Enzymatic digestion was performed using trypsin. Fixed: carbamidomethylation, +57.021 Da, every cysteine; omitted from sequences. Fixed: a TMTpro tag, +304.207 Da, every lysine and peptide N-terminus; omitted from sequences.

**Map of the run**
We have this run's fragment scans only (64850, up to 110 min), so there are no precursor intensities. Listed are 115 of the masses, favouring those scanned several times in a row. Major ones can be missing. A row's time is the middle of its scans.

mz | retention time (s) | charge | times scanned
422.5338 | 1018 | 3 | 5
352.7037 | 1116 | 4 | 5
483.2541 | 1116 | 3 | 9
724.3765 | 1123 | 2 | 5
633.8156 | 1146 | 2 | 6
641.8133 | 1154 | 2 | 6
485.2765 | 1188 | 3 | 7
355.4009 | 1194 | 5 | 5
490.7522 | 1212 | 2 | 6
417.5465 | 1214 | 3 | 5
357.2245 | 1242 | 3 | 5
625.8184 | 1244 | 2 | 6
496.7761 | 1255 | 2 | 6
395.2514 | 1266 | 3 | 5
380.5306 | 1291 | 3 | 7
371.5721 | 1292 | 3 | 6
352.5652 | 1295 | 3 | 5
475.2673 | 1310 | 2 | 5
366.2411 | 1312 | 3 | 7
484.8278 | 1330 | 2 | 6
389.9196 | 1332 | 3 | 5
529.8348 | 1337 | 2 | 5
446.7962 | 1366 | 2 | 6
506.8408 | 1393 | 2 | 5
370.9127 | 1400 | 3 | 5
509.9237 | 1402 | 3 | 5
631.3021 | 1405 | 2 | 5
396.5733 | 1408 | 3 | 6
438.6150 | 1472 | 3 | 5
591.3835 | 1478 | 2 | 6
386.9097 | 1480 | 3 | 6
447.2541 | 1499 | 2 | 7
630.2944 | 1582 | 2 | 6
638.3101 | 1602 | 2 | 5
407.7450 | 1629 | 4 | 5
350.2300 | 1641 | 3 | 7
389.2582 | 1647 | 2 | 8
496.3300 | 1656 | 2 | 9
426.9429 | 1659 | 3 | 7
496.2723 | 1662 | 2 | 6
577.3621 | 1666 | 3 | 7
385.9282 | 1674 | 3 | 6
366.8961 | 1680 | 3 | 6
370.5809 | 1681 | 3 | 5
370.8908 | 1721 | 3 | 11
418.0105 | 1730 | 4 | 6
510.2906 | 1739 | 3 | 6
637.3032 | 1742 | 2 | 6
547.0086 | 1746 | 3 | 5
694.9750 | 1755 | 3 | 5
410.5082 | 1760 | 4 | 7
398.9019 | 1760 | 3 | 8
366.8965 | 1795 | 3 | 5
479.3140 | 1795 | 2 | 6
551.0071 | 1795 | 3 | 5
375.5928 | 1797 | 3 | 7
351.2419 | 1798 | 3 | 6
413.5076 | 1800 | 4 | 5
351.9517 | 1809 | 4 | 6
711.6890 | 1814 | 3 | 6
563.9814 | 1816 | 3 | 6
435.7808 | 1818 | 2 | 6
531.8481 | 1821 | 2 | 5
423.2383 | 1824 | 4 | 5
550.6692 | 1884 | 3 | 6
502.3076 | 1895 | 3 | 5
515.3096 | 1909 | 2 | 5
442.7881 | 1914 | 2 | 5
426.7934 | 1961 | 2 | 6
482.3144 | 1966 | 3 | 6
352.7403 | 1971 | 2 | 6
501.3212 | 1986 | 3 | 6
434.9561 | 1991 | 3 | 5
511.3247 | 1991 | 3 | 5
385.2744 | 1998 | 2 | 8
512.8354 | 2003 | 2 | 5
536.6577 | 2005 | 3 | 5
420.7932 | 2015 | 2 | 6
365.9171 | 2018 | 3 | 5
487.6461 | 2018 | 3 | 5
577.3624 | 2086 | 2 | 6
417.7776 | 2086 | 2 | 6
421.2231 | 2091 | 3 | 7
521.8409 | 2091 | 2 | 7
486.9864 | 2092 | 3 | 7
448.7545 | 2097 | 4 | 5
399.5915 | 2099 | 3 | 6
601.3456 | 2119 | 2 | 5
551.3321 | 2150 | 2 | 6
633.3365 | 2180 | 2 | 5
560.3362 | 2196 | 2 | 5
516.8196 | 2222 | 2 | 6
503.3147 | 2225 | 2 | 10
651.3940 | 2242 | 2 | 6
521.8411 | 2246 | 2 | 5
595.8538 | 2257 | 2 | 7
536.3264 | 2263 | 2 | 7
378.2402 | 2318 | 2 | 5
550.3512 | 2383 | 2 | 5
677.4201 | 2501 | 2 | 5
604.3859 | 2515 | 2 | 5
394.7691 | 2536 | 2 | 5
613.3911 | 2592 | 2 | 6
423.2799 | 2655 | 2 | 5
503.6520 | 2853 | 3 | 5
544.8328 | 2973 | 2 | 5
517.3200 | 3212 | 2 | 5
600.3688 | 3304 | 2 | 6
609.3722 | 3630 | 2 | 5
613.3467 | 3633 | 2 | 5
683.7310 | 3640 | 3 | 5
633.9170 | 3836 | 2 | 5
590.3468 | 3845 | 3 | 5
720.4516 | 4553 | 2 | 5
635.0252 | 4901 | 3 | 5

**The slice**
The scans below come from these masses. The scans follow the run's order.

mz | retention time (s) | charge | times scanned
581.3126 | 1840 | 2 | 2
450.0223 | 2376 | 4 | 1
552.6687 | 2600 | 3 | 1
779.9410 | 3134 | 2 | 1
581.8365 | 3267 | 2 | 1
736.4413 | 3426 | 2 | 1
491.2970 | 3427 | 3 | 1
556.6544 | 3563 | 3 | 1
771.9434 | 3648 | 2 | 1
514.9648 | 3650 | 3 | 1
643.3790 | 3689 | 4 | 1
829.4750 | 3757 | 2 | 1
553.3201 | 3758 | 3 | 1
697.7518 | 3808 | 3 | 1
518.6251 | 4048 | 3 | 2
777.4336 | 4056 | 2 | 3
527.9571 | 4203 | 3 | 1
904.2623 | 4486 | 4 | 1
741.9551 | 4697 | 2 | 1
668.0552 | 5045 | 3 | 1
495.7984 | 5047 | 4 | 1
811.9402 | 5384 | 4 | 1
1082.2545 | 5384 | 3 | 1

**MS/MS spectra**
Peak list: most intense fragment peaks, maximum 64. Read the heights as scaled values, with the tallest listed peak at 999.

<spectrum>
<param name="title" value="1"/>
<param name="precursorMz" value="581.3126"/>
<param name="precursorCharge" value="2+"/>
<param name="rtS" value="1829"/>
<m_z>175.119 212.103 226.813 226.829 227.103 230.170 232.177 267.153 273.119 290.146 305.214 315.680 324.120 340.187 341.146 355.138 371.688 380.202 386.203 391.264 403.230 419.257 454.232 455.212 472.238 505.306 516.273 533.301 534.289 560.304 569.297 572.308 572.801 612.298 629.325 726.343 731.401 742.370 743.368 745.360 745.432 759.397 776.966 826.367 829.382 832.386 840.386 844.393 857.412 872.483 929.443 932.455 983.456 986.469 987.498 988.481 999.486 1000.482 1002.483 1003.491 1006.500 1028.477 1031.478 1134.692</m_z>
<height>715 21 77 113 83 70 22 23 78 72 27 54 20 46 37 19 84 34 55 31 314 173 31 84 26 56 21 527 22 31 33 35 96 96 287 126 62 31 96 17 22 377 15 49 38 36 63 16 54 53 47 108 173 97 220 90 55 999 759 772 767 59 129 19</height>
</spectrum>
Proposed sequence: NNPEIDR, near certain, 99%
Assignments:
ion	m/z
y1	175.119
b2	533.301
b4	759.397
y3	403.230
y5	629.325
b6	987.498
b1	419.257
y6-NH3	726.343
y5-NH3	612.298
precursor-NH3++	572.801
y6	743.368
PEID internal	455.212
y2-NH3	273.119
y2	290.146
a4	731.401
a2	505.306
y3-NH3	386.203
b5	872.483
PEI internal	340.187
NPE internal	341.146
precursor-H2O++	572.308
b4-NH3	742.370
NPEI internal	454.232
a1	391.264
tag ion	305.214
b2-NH3	516.273

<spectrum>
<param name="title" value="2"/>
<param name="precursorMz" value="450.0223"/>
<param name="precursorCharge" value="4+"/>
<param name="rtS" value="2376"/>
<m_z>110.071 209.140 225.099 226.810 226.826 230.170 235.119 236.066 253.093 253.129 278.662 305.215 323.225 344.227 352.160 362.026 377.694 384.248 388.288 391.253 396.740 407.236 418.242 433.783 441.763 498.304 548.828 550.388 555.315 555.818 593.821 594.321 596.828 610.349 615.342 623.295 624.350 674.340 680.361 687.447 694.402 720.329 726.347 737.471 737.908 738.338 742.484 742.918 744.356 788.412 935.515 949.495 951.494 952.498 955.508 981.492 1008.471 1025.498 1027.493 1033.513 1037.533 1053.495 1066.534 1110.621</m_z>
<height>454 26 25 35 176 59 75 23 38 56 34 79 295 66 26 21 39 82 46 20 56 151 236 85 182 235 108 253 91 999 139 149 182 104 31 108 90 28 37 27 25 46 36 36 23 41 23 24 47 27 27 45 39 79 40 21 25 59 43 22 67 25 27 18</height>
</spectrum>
Proposed sequence: not identified

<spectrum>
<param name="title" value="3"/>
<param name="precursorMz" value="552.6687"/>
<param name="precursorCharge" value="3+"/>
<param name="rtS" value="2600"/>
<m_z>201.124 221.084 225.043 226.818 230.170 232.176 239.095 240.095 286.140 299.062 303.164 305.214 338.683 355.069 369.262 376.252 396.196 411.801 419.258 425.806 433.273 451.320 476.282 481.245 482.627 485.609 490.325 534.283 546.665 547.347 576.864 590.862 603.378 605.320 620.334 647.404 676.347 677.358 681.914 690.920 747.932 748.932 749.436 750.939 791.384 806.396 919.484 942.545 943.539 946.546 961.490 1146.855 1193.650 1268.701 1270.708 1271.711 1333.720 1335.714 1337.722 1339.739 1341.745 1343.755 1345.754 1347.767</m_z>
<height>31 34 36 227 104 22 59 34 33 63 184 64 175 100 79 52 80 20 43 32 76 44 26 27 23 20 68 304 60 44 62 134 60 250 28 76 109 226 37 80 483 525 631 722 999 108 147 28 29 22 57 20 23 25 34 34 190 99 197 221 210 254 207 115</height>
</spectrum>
Proposed sequence: KIEGGSLSTR, very likely, 90%
Assignments:
ion	m/z
y7	677.358
y9	919.484
b6++	590.862
y8	806.396
b8++	690.920
b1++	369.262
b7++	647.404
b3++	490.325
tag ion	305.214
precursor-H2O+++	546.665
b5++	547.347
b8-H2O++	681.914
b2++	425.806
y6	620.334
y4	476.282

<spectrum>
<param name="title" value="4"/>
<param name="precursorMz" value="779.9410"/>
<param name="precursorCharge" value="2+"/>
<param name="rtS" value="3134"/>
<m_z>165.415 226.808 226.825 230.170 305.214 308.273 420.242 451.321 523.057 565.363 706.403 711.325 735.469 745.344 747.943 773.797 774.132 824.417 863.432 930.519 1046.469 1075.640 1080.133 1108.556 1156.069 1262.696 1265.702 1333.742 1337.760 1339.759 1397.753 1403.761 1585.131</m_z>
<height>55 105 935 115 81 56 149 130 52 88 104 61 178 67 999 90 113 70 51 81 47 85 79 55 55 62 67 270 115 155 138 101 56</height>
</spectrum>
Proposed sequence: DGSM[+15.9949]IGLNK, near certain, 99%
Assignments:
ion	m/z
precursor-CH4SO++	747.943
y4	735.469
b1	420.242
y1	451.321
y2	565.363
y8-CH4SO	1075.640
tag ion	305.214
b7-CH4SO	930.519
b5	824.417
b4	711.325
b8	1108.556
b6-H2O	863.432

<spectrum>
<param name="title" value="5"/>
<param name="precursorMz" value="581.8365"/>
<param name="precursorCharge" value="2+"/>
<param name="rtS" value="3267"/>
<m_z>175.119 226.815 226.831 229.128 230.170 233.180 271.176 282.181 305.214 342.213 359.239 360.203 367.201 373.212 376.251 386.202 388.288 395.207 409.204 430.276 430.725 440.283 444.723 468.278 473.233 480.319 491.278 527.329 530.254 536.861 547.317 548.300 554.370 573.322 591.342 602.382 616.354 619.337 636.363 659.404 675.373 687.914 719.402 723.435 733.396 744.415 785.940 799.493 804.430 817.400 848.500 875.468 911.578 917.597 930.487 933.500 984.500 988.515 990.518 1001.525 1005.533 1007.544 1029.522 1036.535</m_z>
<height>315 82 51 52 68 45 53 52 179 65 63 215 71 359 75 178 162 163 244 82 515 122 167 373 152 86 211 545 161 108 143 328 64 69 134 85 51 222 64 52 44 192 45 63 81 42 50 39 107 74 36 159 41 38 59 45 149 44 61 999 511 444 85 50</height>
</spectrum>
Proposed sequence: NQWAALR, very likely, 90%
Assignments:
ion	m/z
y1	175.119
tag ion	305.214
b5	875.468
b2	547.317
b4	804.430
y4	430.276
b3	733.396
precursor-NH3++	573.322
y3-NH3	342.213
y3	359.239
y2-NH3	271.176
y5	616.354
y6	744.415

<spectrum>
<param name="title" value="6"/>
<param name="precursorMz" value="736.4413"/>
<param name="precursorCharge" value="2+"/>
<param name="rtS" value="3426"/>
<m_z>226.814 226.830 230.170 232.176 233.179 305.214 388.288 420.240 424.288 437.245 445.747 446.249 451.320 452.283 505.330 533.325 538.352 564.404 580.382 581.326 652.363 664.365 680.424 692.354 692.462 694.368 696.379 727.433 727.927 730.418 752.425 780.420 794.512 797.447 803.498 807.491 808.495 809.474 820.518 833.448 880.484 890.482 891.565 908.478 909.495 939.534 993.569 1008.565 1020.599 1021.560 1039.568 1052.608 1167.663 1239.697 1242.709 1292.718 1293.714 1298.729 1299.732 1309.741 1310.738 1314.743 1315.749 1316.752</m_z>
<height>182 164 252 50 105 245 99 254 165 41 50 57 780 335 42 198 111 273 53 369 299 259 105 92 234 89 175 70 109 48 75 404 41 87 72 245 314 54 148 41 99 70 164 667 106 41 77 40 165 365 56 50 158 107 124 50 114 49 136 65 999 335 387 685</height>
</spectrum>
Proposed sequence: FEAQQIK, near certain, 99%
Assignments:
ion	m/z
y1	451.320
b5	908.478
b4	780.420
b2	581.326
b6	1021.560
b1	452.283
b3	652.363
y2	564.404
tag ion	305.214
y3	692.462
a1	424.288
y6	1020.599
y5	891.565
y4	820.518
precursor-NH3++	727.927
a5	880.484
a6	993.569
a4	752.425
y4-NH3	803.498
precursor-H2O++	727.433

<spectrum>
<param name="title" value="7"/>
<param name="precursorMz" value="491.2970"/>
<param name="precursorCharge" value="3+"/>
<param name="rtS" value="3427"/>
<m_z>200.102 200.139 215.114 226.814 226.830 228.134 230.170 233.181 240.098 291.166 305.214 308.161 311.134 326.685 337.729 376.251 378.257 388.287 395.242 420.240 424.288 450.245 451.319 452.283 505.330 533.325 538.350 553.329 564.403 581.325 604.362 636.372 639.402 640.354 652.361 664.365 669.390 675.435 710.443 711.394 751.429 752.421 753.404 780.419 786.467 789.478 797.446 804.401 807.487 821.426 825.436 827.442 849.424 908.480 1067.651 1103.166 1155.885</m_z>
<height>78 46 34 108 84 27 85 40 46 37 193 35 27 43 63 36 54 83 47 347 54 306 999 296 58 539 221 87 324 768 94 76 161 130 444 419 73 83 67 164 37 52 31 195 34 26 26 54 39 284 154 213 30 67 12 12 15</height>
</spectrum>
The same neutral mass as scan 6, in a different charge state and at about the same time. Shared peaks include scan 6's b1, b2, b3, b4, b5, y1 and y2.
Proposed sequence: FEAQQIK, near certain, 99%
Assignments:
ion	m/z
y1	451.319
b2	581.325
b3	652.361
y2	564.403
b1	452.283
b4	780.419
tag ion	305.214
a2	553.329
y3-NH3	675.435
AQ internal	200.102
b5	908.480
a1	424.288
a4	752.421

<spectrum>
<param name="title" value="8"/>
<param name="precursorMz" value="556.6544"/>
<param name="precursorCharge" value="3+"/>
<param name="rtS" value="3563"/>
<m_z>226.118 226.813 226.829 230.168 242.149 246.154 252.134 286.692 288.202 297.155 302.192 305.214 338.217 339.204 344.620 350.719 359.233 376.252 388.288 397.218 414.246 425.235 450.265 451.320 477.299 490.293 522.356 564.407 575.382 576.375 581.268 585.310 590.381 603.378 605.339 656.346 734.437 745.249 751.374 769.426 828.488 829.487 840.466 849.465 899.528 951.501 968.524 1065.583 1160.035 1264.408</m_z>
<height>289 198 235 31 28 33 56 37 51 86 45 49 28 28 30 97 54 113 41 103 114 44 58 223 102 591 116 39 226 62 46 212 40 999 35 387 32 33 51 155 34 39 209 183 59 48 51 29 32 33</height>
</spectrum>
Proposed sequence: ANLPQALAGNPAAR, near certain, 99%
Assignments:
ion	m/z
b3	603.378
b2	490.293
y7	656.346
PQ internal	226.118
a3	575.382
y6	585.310
y9	840.466
y8	769.426
y4	414.246
b1	376.252
y4-NH3	397.218
PQA internal	297.155
b6	899.528
y10	968.524
tag ion	305.214
y10-NH3	951.501
b5	828.488
y2	246.154
y11	1065.583
LAG internal	242.149
LPQ internal	339.204

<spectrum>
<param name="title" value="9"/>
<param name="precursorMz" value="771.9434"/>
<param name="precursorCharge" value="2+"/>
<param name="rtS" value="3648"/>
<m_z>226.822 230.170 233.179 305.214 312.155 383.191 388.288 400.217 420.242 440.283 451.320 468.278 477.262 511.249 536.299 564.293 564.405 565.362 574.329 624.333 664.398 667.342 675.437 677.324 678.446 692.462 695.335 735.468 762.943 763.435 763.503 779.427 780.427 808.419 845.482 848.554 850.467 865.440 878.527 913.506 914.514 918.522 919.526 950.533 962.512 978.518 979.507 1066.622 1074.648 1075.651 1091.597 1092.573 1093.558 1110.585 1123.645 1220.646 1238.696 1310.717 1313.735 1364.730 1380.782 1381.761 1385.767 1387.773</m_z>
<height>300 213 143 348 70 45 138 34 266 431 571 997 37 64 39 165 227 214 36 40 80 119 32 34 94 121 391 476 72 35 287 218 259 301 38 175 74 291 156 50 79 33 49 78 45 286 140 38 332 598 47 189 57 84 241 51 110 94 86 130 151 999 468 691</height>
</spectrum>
Relative to scan 4, the neutral mass is about 16.00 Da lighter. Recurring here: that scan's b1, y1, y2 and y4. Moved by the same mass: scan 4's b4 to 695.335, b5 to 808.419, b8 to 1092.573.
Proposed sequence: DGSMIGLNK, near certain, 99%
Assignments:
ion	m/z
y1	451.320
y4	735.468
b4	695.335
tag ion	305.214
b5	808.419
b6	865.440
b7	978.518
b1	420.242
a5	780.427
y8	1123.645
y2	565.362
b8	1092.573
y5	848.554
b3	564.293
a4	667.342
y3	678.446
a7	950.533
precursor-H2O++	762.943
a3	536.299
y7	1066.622
b2	477.262
precursor-NH3++	763.435
b4-H2O	677.324
Likely co-fragmented peptide: YPVDAQLK (2+), giving y2 564.405, b3 664.398, y3 692.462, y4 763.503, b4 779.427, b5 850.467, y5 878.527, y7 1074.648, b7 1091.597

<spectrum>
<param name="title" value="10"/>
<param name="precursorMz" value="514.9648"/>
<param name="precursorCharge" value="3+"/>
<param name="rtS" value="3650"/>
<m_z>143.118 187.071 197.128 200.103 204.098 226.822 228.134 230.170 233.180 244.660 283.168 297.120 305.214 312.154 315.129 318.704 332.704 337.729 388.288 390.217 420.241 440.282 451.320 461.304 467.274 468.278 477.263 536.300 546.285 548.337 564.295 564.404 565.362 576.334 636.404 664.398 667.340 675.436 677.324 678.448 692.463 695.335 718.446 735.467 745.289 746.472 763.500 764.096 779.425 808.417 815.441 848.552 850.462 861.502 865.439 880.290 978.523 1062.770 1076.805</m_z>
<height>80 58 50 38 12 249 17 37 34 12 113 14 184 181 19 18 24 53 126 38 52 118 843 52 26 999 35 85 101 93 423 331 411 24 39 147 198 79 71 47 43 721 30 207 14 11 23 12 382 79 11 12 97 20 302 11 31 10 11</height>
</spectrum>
Same neutral mass as scan 9, in a different charge state and at about the same time. Recurring here: that scan's b5, b6, b7, y1, y2, y3, y4 and y5.
Proposed sequence: DGSMIGLNK, near certain, 99%
Assignments:
ion	m/z
y1	451.320
b4	695.335
b3	564.295
y2	565.362
b6	865.439
y4	735.467
a4	667.340
tag ion	305.214
b3-H2O	546.285
y2-NH3	548.337
a3	536.300
b5	808.417
b4-H2O	677.324
b1	420.241
y3	678.448
b2	477.263
b7	978.523
y4-NH3	718.446
LN internal	228.134
y5	848.552
Likely co-fragmented peptide: YPVDAQLK (3+), giving y2 564.404, b3 664.398, y3 692.463, y4 763.500, b4 779.425, b5 850.462

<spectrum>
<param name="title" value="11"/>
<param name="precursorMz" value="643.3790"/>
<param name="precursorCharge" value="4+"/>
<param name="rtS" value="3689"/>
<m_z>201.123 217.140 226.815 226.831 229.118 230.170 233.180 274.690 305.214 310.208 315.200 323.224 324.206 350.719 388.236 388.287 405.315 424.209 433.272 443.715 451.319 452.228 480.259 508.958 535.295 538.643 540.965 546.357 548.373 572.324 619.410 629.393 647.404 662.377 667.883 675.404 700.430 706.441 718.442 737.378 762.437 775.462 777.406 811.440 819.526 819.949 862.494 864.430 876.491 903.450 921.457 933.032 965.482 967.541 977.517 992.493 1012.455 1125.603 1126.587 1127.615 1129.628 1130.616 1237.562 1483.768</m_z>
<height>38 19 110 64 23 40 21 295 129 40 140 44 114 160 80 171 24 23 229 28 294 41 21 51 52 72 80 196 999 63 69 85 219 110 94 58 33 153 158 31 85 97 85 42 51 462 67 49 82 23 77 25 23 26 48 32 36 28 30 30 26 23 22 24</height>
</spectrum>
Proposed sequence: QITAGSDNKDILSAPK, near certain, 99%
Assignments:
ion	m/z
y2	548.373
b10++	819.949
y2++	274.690
y1	451.319
b1	433.272
b3	647.404
b2	546.357
b4	718.442
y4	706.441
tag ion	305.214
DNK internal	662.377
b5	775.462
b9++	762.437
b3-H2O	629.393
DNKD internal	777.406
b11++	876.491
y3	619.410
b6	862.494
y5	819.526
b7	977.517
b10-NH3++	811.440
y3++	310.208
LS internal	201.123
b4-H2O	700.430
b13-H2O++	967.541
b12++	933.032
DI internal	229.118

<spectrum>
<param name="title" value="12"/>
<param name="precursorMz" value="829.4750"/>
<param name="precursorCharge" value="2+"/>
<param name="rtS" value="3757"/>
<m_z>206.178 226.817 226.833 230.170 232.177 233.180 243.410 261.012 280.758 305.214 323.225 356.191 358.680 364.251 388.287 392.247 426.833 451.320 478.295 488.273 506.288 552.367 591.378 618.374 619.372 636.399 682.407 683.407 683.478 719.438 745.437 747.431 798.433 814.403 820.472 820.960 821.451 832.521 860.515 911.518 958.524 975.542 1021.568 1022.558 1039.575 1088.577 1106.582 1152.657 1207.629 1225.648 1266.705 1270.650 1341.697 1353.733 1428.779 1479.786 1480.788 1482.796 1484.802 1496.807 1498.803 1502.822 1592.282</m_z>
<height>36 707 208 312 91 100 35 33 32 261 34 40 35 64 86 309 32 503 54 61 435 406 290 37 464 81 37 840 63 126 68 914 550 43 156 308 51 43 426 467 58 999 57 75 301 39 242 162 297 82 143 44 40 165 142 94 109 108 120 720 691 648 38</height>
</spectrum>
Proposed sequence: SNLQLDMTK, near certain, 99%
Assignments:
ion	m/z
b6	975.542
b4	747.431
y3	683.407
y4	798.433
y1	451.320
y5	911.518
b3	619.372
b2	506.288
b5	860.515
y2	552.367
b1	392.247
precursor-NH3++	820.960
y6	1039.575
b8	1207.629
a3	591.378
tag ion	305.214
b7	1106.582
y7	1152.657
precursor-H2O++	820.472
y8	1266.705
a4	719.438
y6-NH3	1022.558
a1	364.251
b2-H2O	488.273
b6-NH3	958.524
y6-H2O	1021.568
a2	478.295
a5	832.521
NLQ internal	356.191
b7-H2O	1088.577

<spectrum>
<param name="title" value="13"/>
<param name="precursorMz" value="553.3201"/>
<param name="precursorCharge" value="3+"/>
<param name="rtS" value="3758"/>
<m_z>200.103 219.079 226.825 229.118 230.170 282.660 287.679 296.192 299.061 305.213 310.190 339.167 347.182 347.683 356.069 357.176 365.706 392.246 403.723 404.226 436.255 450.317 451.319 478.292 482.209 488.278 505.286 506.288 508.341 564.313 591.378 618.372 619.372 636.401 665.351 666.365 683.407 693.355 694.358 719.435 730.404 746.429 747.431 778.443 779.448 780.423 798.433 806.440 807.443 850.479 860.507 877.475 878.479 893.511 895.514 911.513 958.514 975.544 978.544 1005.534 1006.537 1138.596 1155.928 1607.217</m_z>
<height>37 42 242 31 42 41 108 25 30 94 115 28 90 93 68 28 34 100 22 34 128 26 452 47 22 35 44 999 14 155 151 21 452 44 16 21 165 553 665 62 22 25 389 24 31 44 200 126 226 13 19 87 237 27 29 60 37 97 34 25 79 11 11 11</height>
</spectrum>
Same neutral mass as scan 12, in a different charge state and at about the same time. The peaks in common include scan 12's b3, b4, b5, b6, y1, y3, y4 and y5.
Proposed sequence: SNLQLDMTK, near certain, 99%
Assignments:
ion	m/z
b2	506.288
b3	619.372
y1	451.319
b4	747.431
y4	798.433
y3	683.407
a3	591.378
b1	392.246
b6	975.544
tag ion	305.213
a4	719.435
y5	911.513
a2	478.292
y4-H2O	780.423
b6-NH3	958.514
b2-H2O	488.278
LD internal	229.118
QLD internal	357.176
y5-H2O	893.511
b4-NH3	730.404
b5	860.507

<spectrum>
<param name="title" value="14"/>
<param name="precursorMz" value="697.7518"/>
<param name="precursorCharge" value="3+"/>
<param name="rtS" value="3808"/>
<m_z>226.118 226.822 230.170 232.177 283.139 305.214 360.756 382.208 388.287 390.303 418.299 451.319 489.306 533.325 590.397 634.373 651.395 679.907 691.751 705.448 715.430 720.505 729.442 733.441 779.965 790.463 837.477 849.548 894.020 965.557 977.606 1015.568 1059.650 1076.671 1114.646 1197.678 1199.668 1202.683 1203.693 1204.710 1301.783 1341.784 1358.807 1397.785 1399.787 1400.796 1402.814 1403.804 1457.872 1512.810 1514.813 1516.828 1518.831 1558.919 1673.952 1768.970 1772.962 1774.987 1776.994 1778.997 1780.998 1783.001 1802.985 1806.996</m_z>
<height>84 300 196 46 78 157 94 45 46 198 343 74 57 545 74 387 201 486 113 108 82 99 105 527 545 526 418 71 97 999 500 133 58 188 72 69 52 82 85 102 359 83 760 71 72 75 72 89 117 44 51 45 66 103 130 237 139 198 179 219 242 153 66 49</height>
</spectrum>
Proposed sequence: IDTVGPQVGAELKR, near certain, 99%
Assignments:
ion	m/z
y10	1358.807
y12++	779.965
b2	533.325
b4	733.441
b5	790.463
y6	977.606
y10++	679.907
y13++	837.477
b3	634.373
y9	1301.783
b1	418.299
y9++	651.395
a1	390.303
y7	1076.671
tag ion	305.214
b7	1015.568
y13	1673.952
y11	1457.872
precursor-H2O+++	691.751
a4	705.448
y11++	729.442
y12	1558.919
y3	720.505
y3++	360.756
PQ internal	226.118
y10-NH3	1341.784
b4-H2O	715.430
GPQ internal	283.139
y2-NH3	590.397
b8	1114.646
y4	849.548
y7-NH3	1059.650
y6++	489.306
VGPQ internal	382.208

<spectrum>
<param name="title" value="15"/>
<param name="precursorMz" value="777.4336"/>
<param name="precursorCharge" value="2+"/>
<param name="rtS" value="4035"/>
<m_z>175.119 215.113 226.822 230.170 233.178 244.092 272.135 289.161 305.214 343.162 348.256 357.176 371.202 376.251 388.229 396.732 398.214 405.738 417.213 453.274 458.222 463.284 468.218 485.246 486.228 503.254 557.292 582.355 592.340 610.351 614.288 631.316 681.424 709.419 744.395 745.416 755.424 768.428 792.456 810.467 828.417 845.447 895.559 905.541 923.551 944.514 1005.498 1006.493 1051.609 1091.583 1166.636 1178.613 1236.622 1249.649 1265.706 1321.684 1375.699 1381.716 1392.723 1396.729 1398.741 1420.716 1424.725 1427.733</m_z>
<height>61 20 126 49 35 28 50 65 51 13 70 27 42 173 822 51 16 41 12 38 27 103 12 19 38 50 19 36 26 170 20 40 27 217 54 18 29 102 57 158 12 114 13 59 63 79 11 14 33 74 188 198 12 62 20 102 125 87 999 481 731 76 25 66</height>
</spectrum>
Proposed sequence: ASFVTLQDVGGR, near certain, 99%
Assignments:
ion	m/z
y4	388.229
b4	709.419
y11	1178.613
b8	1166.636
b1	376.251
b3	610.351
b5	810.467
y8	845.447
b2	463.284
precursor-H2O++	768.428
y9	944.514
y10	1091.583
a1	348.256
y3	289.161
b6	923.551
y1	175.119
b6-H2O	905.541
b5-H2O	792.456
y7	744.395
tag ion	305.214
y3-NH3	272.135
y5	503.254
y4-NH3	371.202
y6	631.316
y5-NH3	486.228
a3	582.355
b7	1051.609
QD internal	244.092
LQD internal	357.176
a4	681.424
TLQD internal	458.222
b3-H2O	592.340
y2-NH3	215.113
y6-NH3	614.288
b9	1265.706
y5-H2O	485.246
QDV internal	343.162
a6	895.559
y8-NH3	828.417

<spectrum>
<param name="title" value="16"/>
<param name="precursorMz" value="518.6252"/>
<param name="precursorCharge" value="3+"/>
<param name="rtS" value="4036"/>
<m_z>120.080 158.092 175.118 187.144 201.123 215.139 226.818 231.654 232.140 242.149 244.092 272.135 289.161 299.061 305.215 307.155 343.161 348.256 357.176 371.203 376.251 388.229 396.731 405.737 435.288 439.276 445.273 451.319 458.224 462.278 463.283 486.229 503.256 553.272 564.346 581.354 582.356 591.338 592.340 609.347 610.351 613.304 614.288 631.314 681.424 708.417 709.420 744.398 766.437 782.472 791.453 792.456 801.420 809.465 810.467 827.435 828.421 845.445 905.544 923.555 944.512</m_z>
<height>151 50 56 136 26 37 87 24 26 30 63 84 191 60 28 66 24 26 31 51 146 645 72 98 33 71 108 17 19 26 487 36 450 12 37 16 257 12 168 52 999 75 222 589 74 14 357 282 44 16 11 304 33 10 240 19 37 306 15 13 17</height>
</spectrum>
Same neutral mass as scan 15, at another charge and at about the same time. Shared peaks include that scan's y1, y3, y4, y5, y6, y7, y8 and y9.
Proposed sequence: ASFVTLQDVGGR, near certain, 99%
Assignments:
ion	m/z
b3	610.351
y4	388.229
y6	631.314
b2	463.283
y5	503.256
b4	709.420
y8	845.445
b5-H2O	792.456
y7	744.398
a3	582.356
b5	810.467
y6-NH3	614.288
y3	289.161
b3-H2O	592.340
F immonium	120.080
b1	376.251
TL-CO internal	187.144
b2-H2O	445.273
y3-NH3	272.135
y6-H2O	613.304
a4	681.424
y6-H2O++	307.155
QD internal	244.092
y1	175.118
y4-NH3	371.203
y1-NH3	158.092
TL internal	215.139
y8-NH3	828.421
y5-NH3	486.229
a2	435.288
LQD internal	357.176
LQ internal	242.149
tag ion	305.215
y2	232.140
a1	348.256
VT internal	201.123
QDV internal	343.161
TLQD internal	458.224
y8-H2O	827.435
y9	944.512
a5	782.472
b6-H2O	905.544
b6	923.555

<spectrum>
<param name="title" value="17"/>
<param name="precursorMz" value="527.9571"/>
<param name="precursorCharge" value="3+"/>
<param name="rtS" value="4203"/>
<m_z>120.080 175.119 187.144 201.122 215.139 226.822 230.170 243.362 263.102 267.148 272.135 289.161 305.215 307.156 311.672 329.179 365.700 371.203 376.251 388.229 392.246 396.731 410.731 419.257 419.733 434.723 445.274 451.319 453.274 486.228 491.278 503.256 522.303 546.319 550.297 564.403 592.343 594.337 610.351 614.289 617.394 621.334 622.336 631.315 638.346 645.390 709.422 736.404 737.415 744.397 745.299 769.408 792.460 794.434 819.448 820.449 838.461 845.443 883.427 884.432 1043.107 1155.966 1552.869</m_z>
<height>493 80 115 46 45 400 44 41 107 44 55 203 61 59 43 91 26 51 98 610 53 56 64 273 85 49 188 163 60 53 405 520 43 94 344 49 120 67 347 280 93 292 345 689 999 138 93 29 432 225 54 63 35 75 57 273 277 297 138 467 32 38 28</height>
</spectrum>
Against scan 16, this peptide measures about 28.00 Da heavier. The peaks in common include scan 16's b1, y1, y3, y4, y5, y6, y7 and y8. Shifted by that mass: scan 16's b2 to 491.278, b3 to 638.346, b4 to 737.415, b5 to 838.461.
Proposed sequence: AS[+27.9949]FVTLQDVGGR, very likely, 90%
Assignments:
ion	m/z
b3	638.346
y6	631.315
y4	388.229
y5	503.256
F immonium	120.080
b4	737.415
b2	491.278
a3	610.351
y8	845.443
y6-NH3	614.289
b5	838.461
b5-H2O	820.449
y7	744.397
y3	289.161
TL-CO internal	187.144
S[+27.9949]F internal	263.102
b1	376.251
a4	709.422
y1	175.119
tag ion	305.215
y6-H2O++	307.156
y3-NH3	272.135
y5-NH3	486.228
y4-NH3	371.203
VT internal	201.122
TL internal	215.139

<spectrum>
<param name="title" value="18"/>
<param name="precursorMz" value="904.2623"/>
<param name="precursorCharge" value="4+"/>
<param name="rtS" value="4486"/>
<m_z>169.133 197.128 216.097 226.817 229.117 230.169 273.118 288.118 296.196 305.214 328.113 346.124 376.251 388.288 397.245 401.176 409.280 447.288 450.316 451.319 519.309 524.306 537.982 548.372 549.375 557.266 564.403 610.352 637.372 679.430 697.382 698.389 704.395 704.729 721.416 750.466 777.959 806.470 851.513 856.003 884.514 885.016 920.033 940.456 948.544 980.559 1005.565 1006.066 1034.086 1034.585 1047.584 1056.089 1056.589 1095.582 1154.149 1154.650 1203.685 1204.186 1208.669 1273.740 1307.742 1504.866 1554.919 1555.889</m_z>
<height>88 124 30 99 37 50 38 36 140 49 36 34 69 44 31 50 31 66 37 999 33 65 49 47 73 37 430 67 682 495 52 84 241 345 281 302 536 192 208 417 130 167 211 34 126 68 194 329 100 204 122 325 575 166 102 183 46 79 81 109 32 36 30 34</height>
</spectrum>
Proposed sequence: AAYSSGKPAIGVGAGNTPVVIDETADIK, near certain, 99%
Assignments:
ion	m/z
y1	451.319
b7++	637.372
y26+++	1056.589
b10++	777.959
y3	679.430
y2	564.403
b12++	856.003
b16++ M+1	1006.066
b17++	1056.089
y4	750.466
b9++	721.416
b14++	920.033
y5	851.513
b16++	1005.565
b11++	806.470
b19++ M+1	1154.650
b13++ M+1	885.016
y7	1095.582
PVV internal	296.196
b13++	884.514
b15++	948.544
PV internal	197.128
b17-NH3++	1047.584
b7	1273.740
b19++	1154.149
PV-CO internal	169.133
y8	1208.669
b20++ M+1	1204.186
b1	376.251
y6	980.559
b3	610.352
b2	447.288
PVVID internal	524.306
b4	697.382
tag ion	305.214
b20++	1203.685
GNT internal	273.118
ID internal	229.117
DET-H2O internal	328.113
TAD internal	288.118
DET internal	346.124
y9	1307.742
TPVV internal	397.245
PVVI internal	409.280
NT internal	216.097
b10	1554.919

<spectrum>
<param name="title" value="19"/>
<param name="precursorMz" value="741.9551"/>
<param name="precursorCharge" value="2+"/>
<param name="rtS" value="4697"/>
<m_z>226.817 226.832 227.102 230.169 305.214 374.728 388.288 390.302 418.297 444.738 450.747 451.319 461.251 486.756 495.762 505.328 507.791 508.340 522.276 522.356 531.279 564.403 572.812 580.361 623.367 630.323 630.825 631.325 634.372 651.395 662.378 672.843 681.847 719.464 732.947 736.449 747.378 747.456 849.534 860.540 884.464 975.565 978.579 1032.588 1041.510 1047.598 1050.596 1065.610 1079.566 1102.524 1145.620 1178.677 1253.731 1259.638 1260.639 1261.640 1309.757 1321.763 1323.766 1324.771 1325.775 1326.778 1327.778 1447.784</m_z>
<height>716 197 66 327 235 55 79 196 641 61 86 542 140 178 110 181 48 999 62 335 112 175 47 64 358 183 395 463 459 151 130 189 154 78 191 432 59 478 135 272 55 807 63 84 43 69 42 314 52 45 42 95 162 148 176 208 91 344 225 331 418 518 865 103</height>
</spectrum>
Proposed sequence: LSEILN[+0.9840]GK, near certain, 99%
Assignments:
ion	m/z
y2	508.340
b6	975.565
b1	418.297
y1	451.319
b4	747.456
b3	634.372
y4	736.449
y3	623.367
y7	1065.610
b5	860.540
tag ion	305.214
a1	390.302
precursor-H2O++	732.947
b2	505.328
y5	849.534
b7	1032.588
a4	719.464
y7-H2O	1047.598
y6	978.579

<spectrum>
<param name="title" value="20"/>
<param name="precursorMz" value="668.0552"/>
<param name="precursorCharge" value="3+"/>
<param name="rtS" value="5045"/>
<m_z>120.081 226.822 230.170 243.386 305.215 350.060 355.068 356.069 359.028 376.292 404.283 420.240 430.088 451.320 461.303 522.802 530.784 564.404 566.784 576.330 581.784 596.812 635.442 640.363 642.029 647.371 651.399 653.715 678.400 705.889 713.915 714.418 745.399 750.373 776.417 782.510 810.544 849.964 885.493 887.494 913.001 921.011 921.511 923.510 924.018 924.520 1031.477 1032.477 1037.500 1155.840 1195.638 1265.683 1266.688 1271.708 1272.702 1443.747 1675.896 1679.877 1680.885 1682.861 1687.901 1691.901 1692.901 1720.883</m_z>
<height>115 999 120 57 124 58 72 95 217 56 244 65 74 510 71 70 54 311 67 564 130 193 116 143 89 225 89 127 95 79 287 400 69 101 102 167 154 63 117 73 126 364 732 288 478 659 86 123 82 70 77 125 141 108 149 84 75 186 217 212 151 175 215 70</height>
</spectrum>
Proposed sequence: VGDAPITPDFVLK plus a sodium ion in place of a proton (+21.982 Da), site not determined, very likely, 90%
Assignments:
ion	m/z
b3	576.330
y1	451.320
y10++ M+1	714.418
y2	564.404
y10++	713.915
b1	404.283
b4	647.371
y4	810.544
tag ion	305.215
F immonium	120.081
y9++	678.400
b2	461.303
y6++	522.802
a1	376.292

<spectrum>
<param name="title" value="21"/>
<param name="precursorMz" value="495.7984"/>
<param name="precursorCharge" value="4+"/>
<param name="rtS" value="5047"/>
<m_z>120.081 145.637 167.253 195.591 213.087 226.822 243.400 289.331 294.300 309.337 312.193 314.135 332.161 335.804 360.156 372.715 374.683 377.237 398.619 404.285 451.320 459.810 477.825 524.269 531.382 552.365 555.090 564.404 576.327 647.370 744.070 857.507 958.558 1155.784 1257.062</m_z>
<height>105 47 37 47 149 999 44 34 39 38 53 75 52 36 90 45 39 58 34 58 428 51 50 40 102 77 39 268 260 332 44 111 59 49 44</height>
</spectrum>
Compared with scan 20, the neutral mass is about 21.98 Da lighter. Shared peaks include scan 20's b1, b3, b4, y1 and y2.
Proposed sequence: VGDAPITPDFVLK, near certain, 99%
Assignments:
ion	m/z
y1	451.320
b4	647.370
y2	564.404
b3	576.327
PD internal	213.087
b6	857.507
F immonium	120.081
PDF internal	360.156
TPD internal	314.135
b7	958.558
b1	404.285
PIT internal	312.193
PITPD internal	524.269

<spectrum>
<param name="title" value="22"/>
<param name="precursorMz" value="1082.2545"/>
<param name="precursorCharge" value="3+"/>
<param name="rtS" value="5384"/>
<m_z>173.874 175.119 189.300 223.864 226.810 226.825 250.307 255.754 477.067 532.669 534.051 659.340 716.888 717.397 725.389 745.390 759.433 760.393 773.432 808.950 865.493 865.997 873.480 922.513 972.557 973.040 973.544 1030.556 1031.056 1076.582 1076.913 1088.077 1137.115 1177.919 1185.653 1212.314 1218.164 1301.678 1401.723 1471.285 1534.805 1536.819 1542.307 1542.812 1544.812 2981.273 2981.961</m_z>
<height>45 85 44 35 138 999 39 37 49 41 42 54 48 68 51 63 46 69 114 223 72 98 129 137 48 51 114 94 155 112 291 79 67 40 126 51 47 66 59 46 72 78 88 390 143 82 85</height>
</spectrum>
Proposed sequence: FETERPSLPAIALNTDNVVLTAIANDR, very likely, 90%
Assignments:
ion	m/z
precursor-NH3+++ M+1	1076.913
b12++	808.950
b16++ M+1	1031.056
b14++	922.513
y8	873.480
y11	1185.653
b15++ M+1	973.544
b11++	773.432
precursor-NH3+++	1076.582
b13++ M+1	865.997
b16++	1030.556
y1	175.119
b13++	865.493
y7	760.393
b18++	1137.115
y13	1401.723
y6	659.340
b15++	973.040
b10++	716.888
y9	972.557

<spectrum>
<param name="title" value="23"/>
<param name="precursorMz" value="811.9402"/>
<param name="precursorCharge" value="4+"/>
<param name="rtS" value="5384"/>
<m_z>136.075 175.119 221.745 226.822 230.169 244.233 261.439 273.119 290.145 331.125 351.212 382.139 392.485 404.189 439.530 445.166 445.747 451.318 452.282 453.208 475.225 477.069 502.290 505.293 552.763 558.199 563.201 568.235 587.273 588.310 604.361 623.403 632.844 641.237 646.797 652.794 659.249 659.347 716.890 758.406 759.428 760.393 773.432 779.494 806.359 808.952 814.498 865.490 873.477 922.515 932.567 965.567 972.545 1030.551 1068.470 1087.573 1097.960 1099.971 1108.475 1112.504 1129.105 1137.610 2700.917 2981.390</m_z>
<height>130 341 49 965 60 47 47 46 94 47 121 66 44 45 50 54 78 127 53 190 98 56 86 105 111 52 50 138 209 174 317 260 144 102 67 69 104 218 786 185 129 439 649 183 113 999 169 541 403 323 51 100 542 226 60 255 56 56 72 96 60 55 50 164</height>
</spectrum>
Same neutral mass as scan 22, in a different charge state and at about the same time. The peaks in common include that scan's b13++, b14++, b16++, y1, y6, y7, y8 and y9.
Proposed sequence: FETERPSLPAIALNTDNVVLTAIANDR, near certain, 99%
Assignments:
ion	m/z
b12++	808.952
b10++	716.890
b11++	773.432
y9	972.545
b13++	865.490
y7	760.393
y8	873.477
y1	175.119
b14++	922.515
b17++	1087.573
b16++	1030.551
y6	659.347
y5	588.310
b8++	632.844
y4	475.225
y2	290.145
NTDN internal	445.166
b1	452.282
NTD internal	331.125
y2-NH3	273.119
y3	404.189

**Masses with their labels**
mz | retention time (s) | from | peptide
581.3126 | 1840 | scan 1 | NNPEIDR
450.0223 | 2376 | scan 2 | unassigned
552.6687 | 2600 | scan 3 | KIEGGSLSTR
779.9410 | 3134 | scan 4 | DGSM[+15.9949]IGLNK
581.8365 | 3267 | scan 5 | NQWAALR
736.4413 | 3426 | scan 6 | FEAQQIK
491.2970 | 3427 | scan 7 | FEAQQIK
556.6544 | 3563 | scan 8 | ANLPQALAGNPAAR
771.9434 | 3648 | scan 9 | DGSMIGLNK
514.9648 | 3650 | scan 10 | DGSMIGLNK
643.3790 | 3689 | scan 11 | QITAGSDNKDILSAPK
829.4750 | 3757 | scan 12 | SNLQLDMTK
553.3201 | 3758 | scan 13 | SNLQLDMTK
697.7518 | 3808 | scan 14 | IDTVGPQVGAELKR
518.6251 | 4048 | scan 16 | ASFVTLQDVGGR
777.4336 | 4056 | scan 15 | ASFVTLQDVGGR
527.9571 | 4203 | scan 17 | AS[+27.9949]FVTLQDVGGR
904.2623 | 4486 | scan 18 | AAYSSGKPAIGVGAGNTPVVIDETADIK
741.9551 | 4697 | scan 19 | LSEILN[+0.9840]GK
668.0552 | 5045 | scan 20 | VGDAPITPDFVLK with a sodium ion in place of a proton (+21.982 Da); the site is not settled
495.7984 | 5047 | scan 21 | VGDAPITPDFVLK
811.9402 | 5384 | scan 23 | FETERPSLPAIALNTDNVVLTAIANDR
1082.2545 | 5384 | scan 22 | FETERPSLPAIALNTDNVVLTAIANDR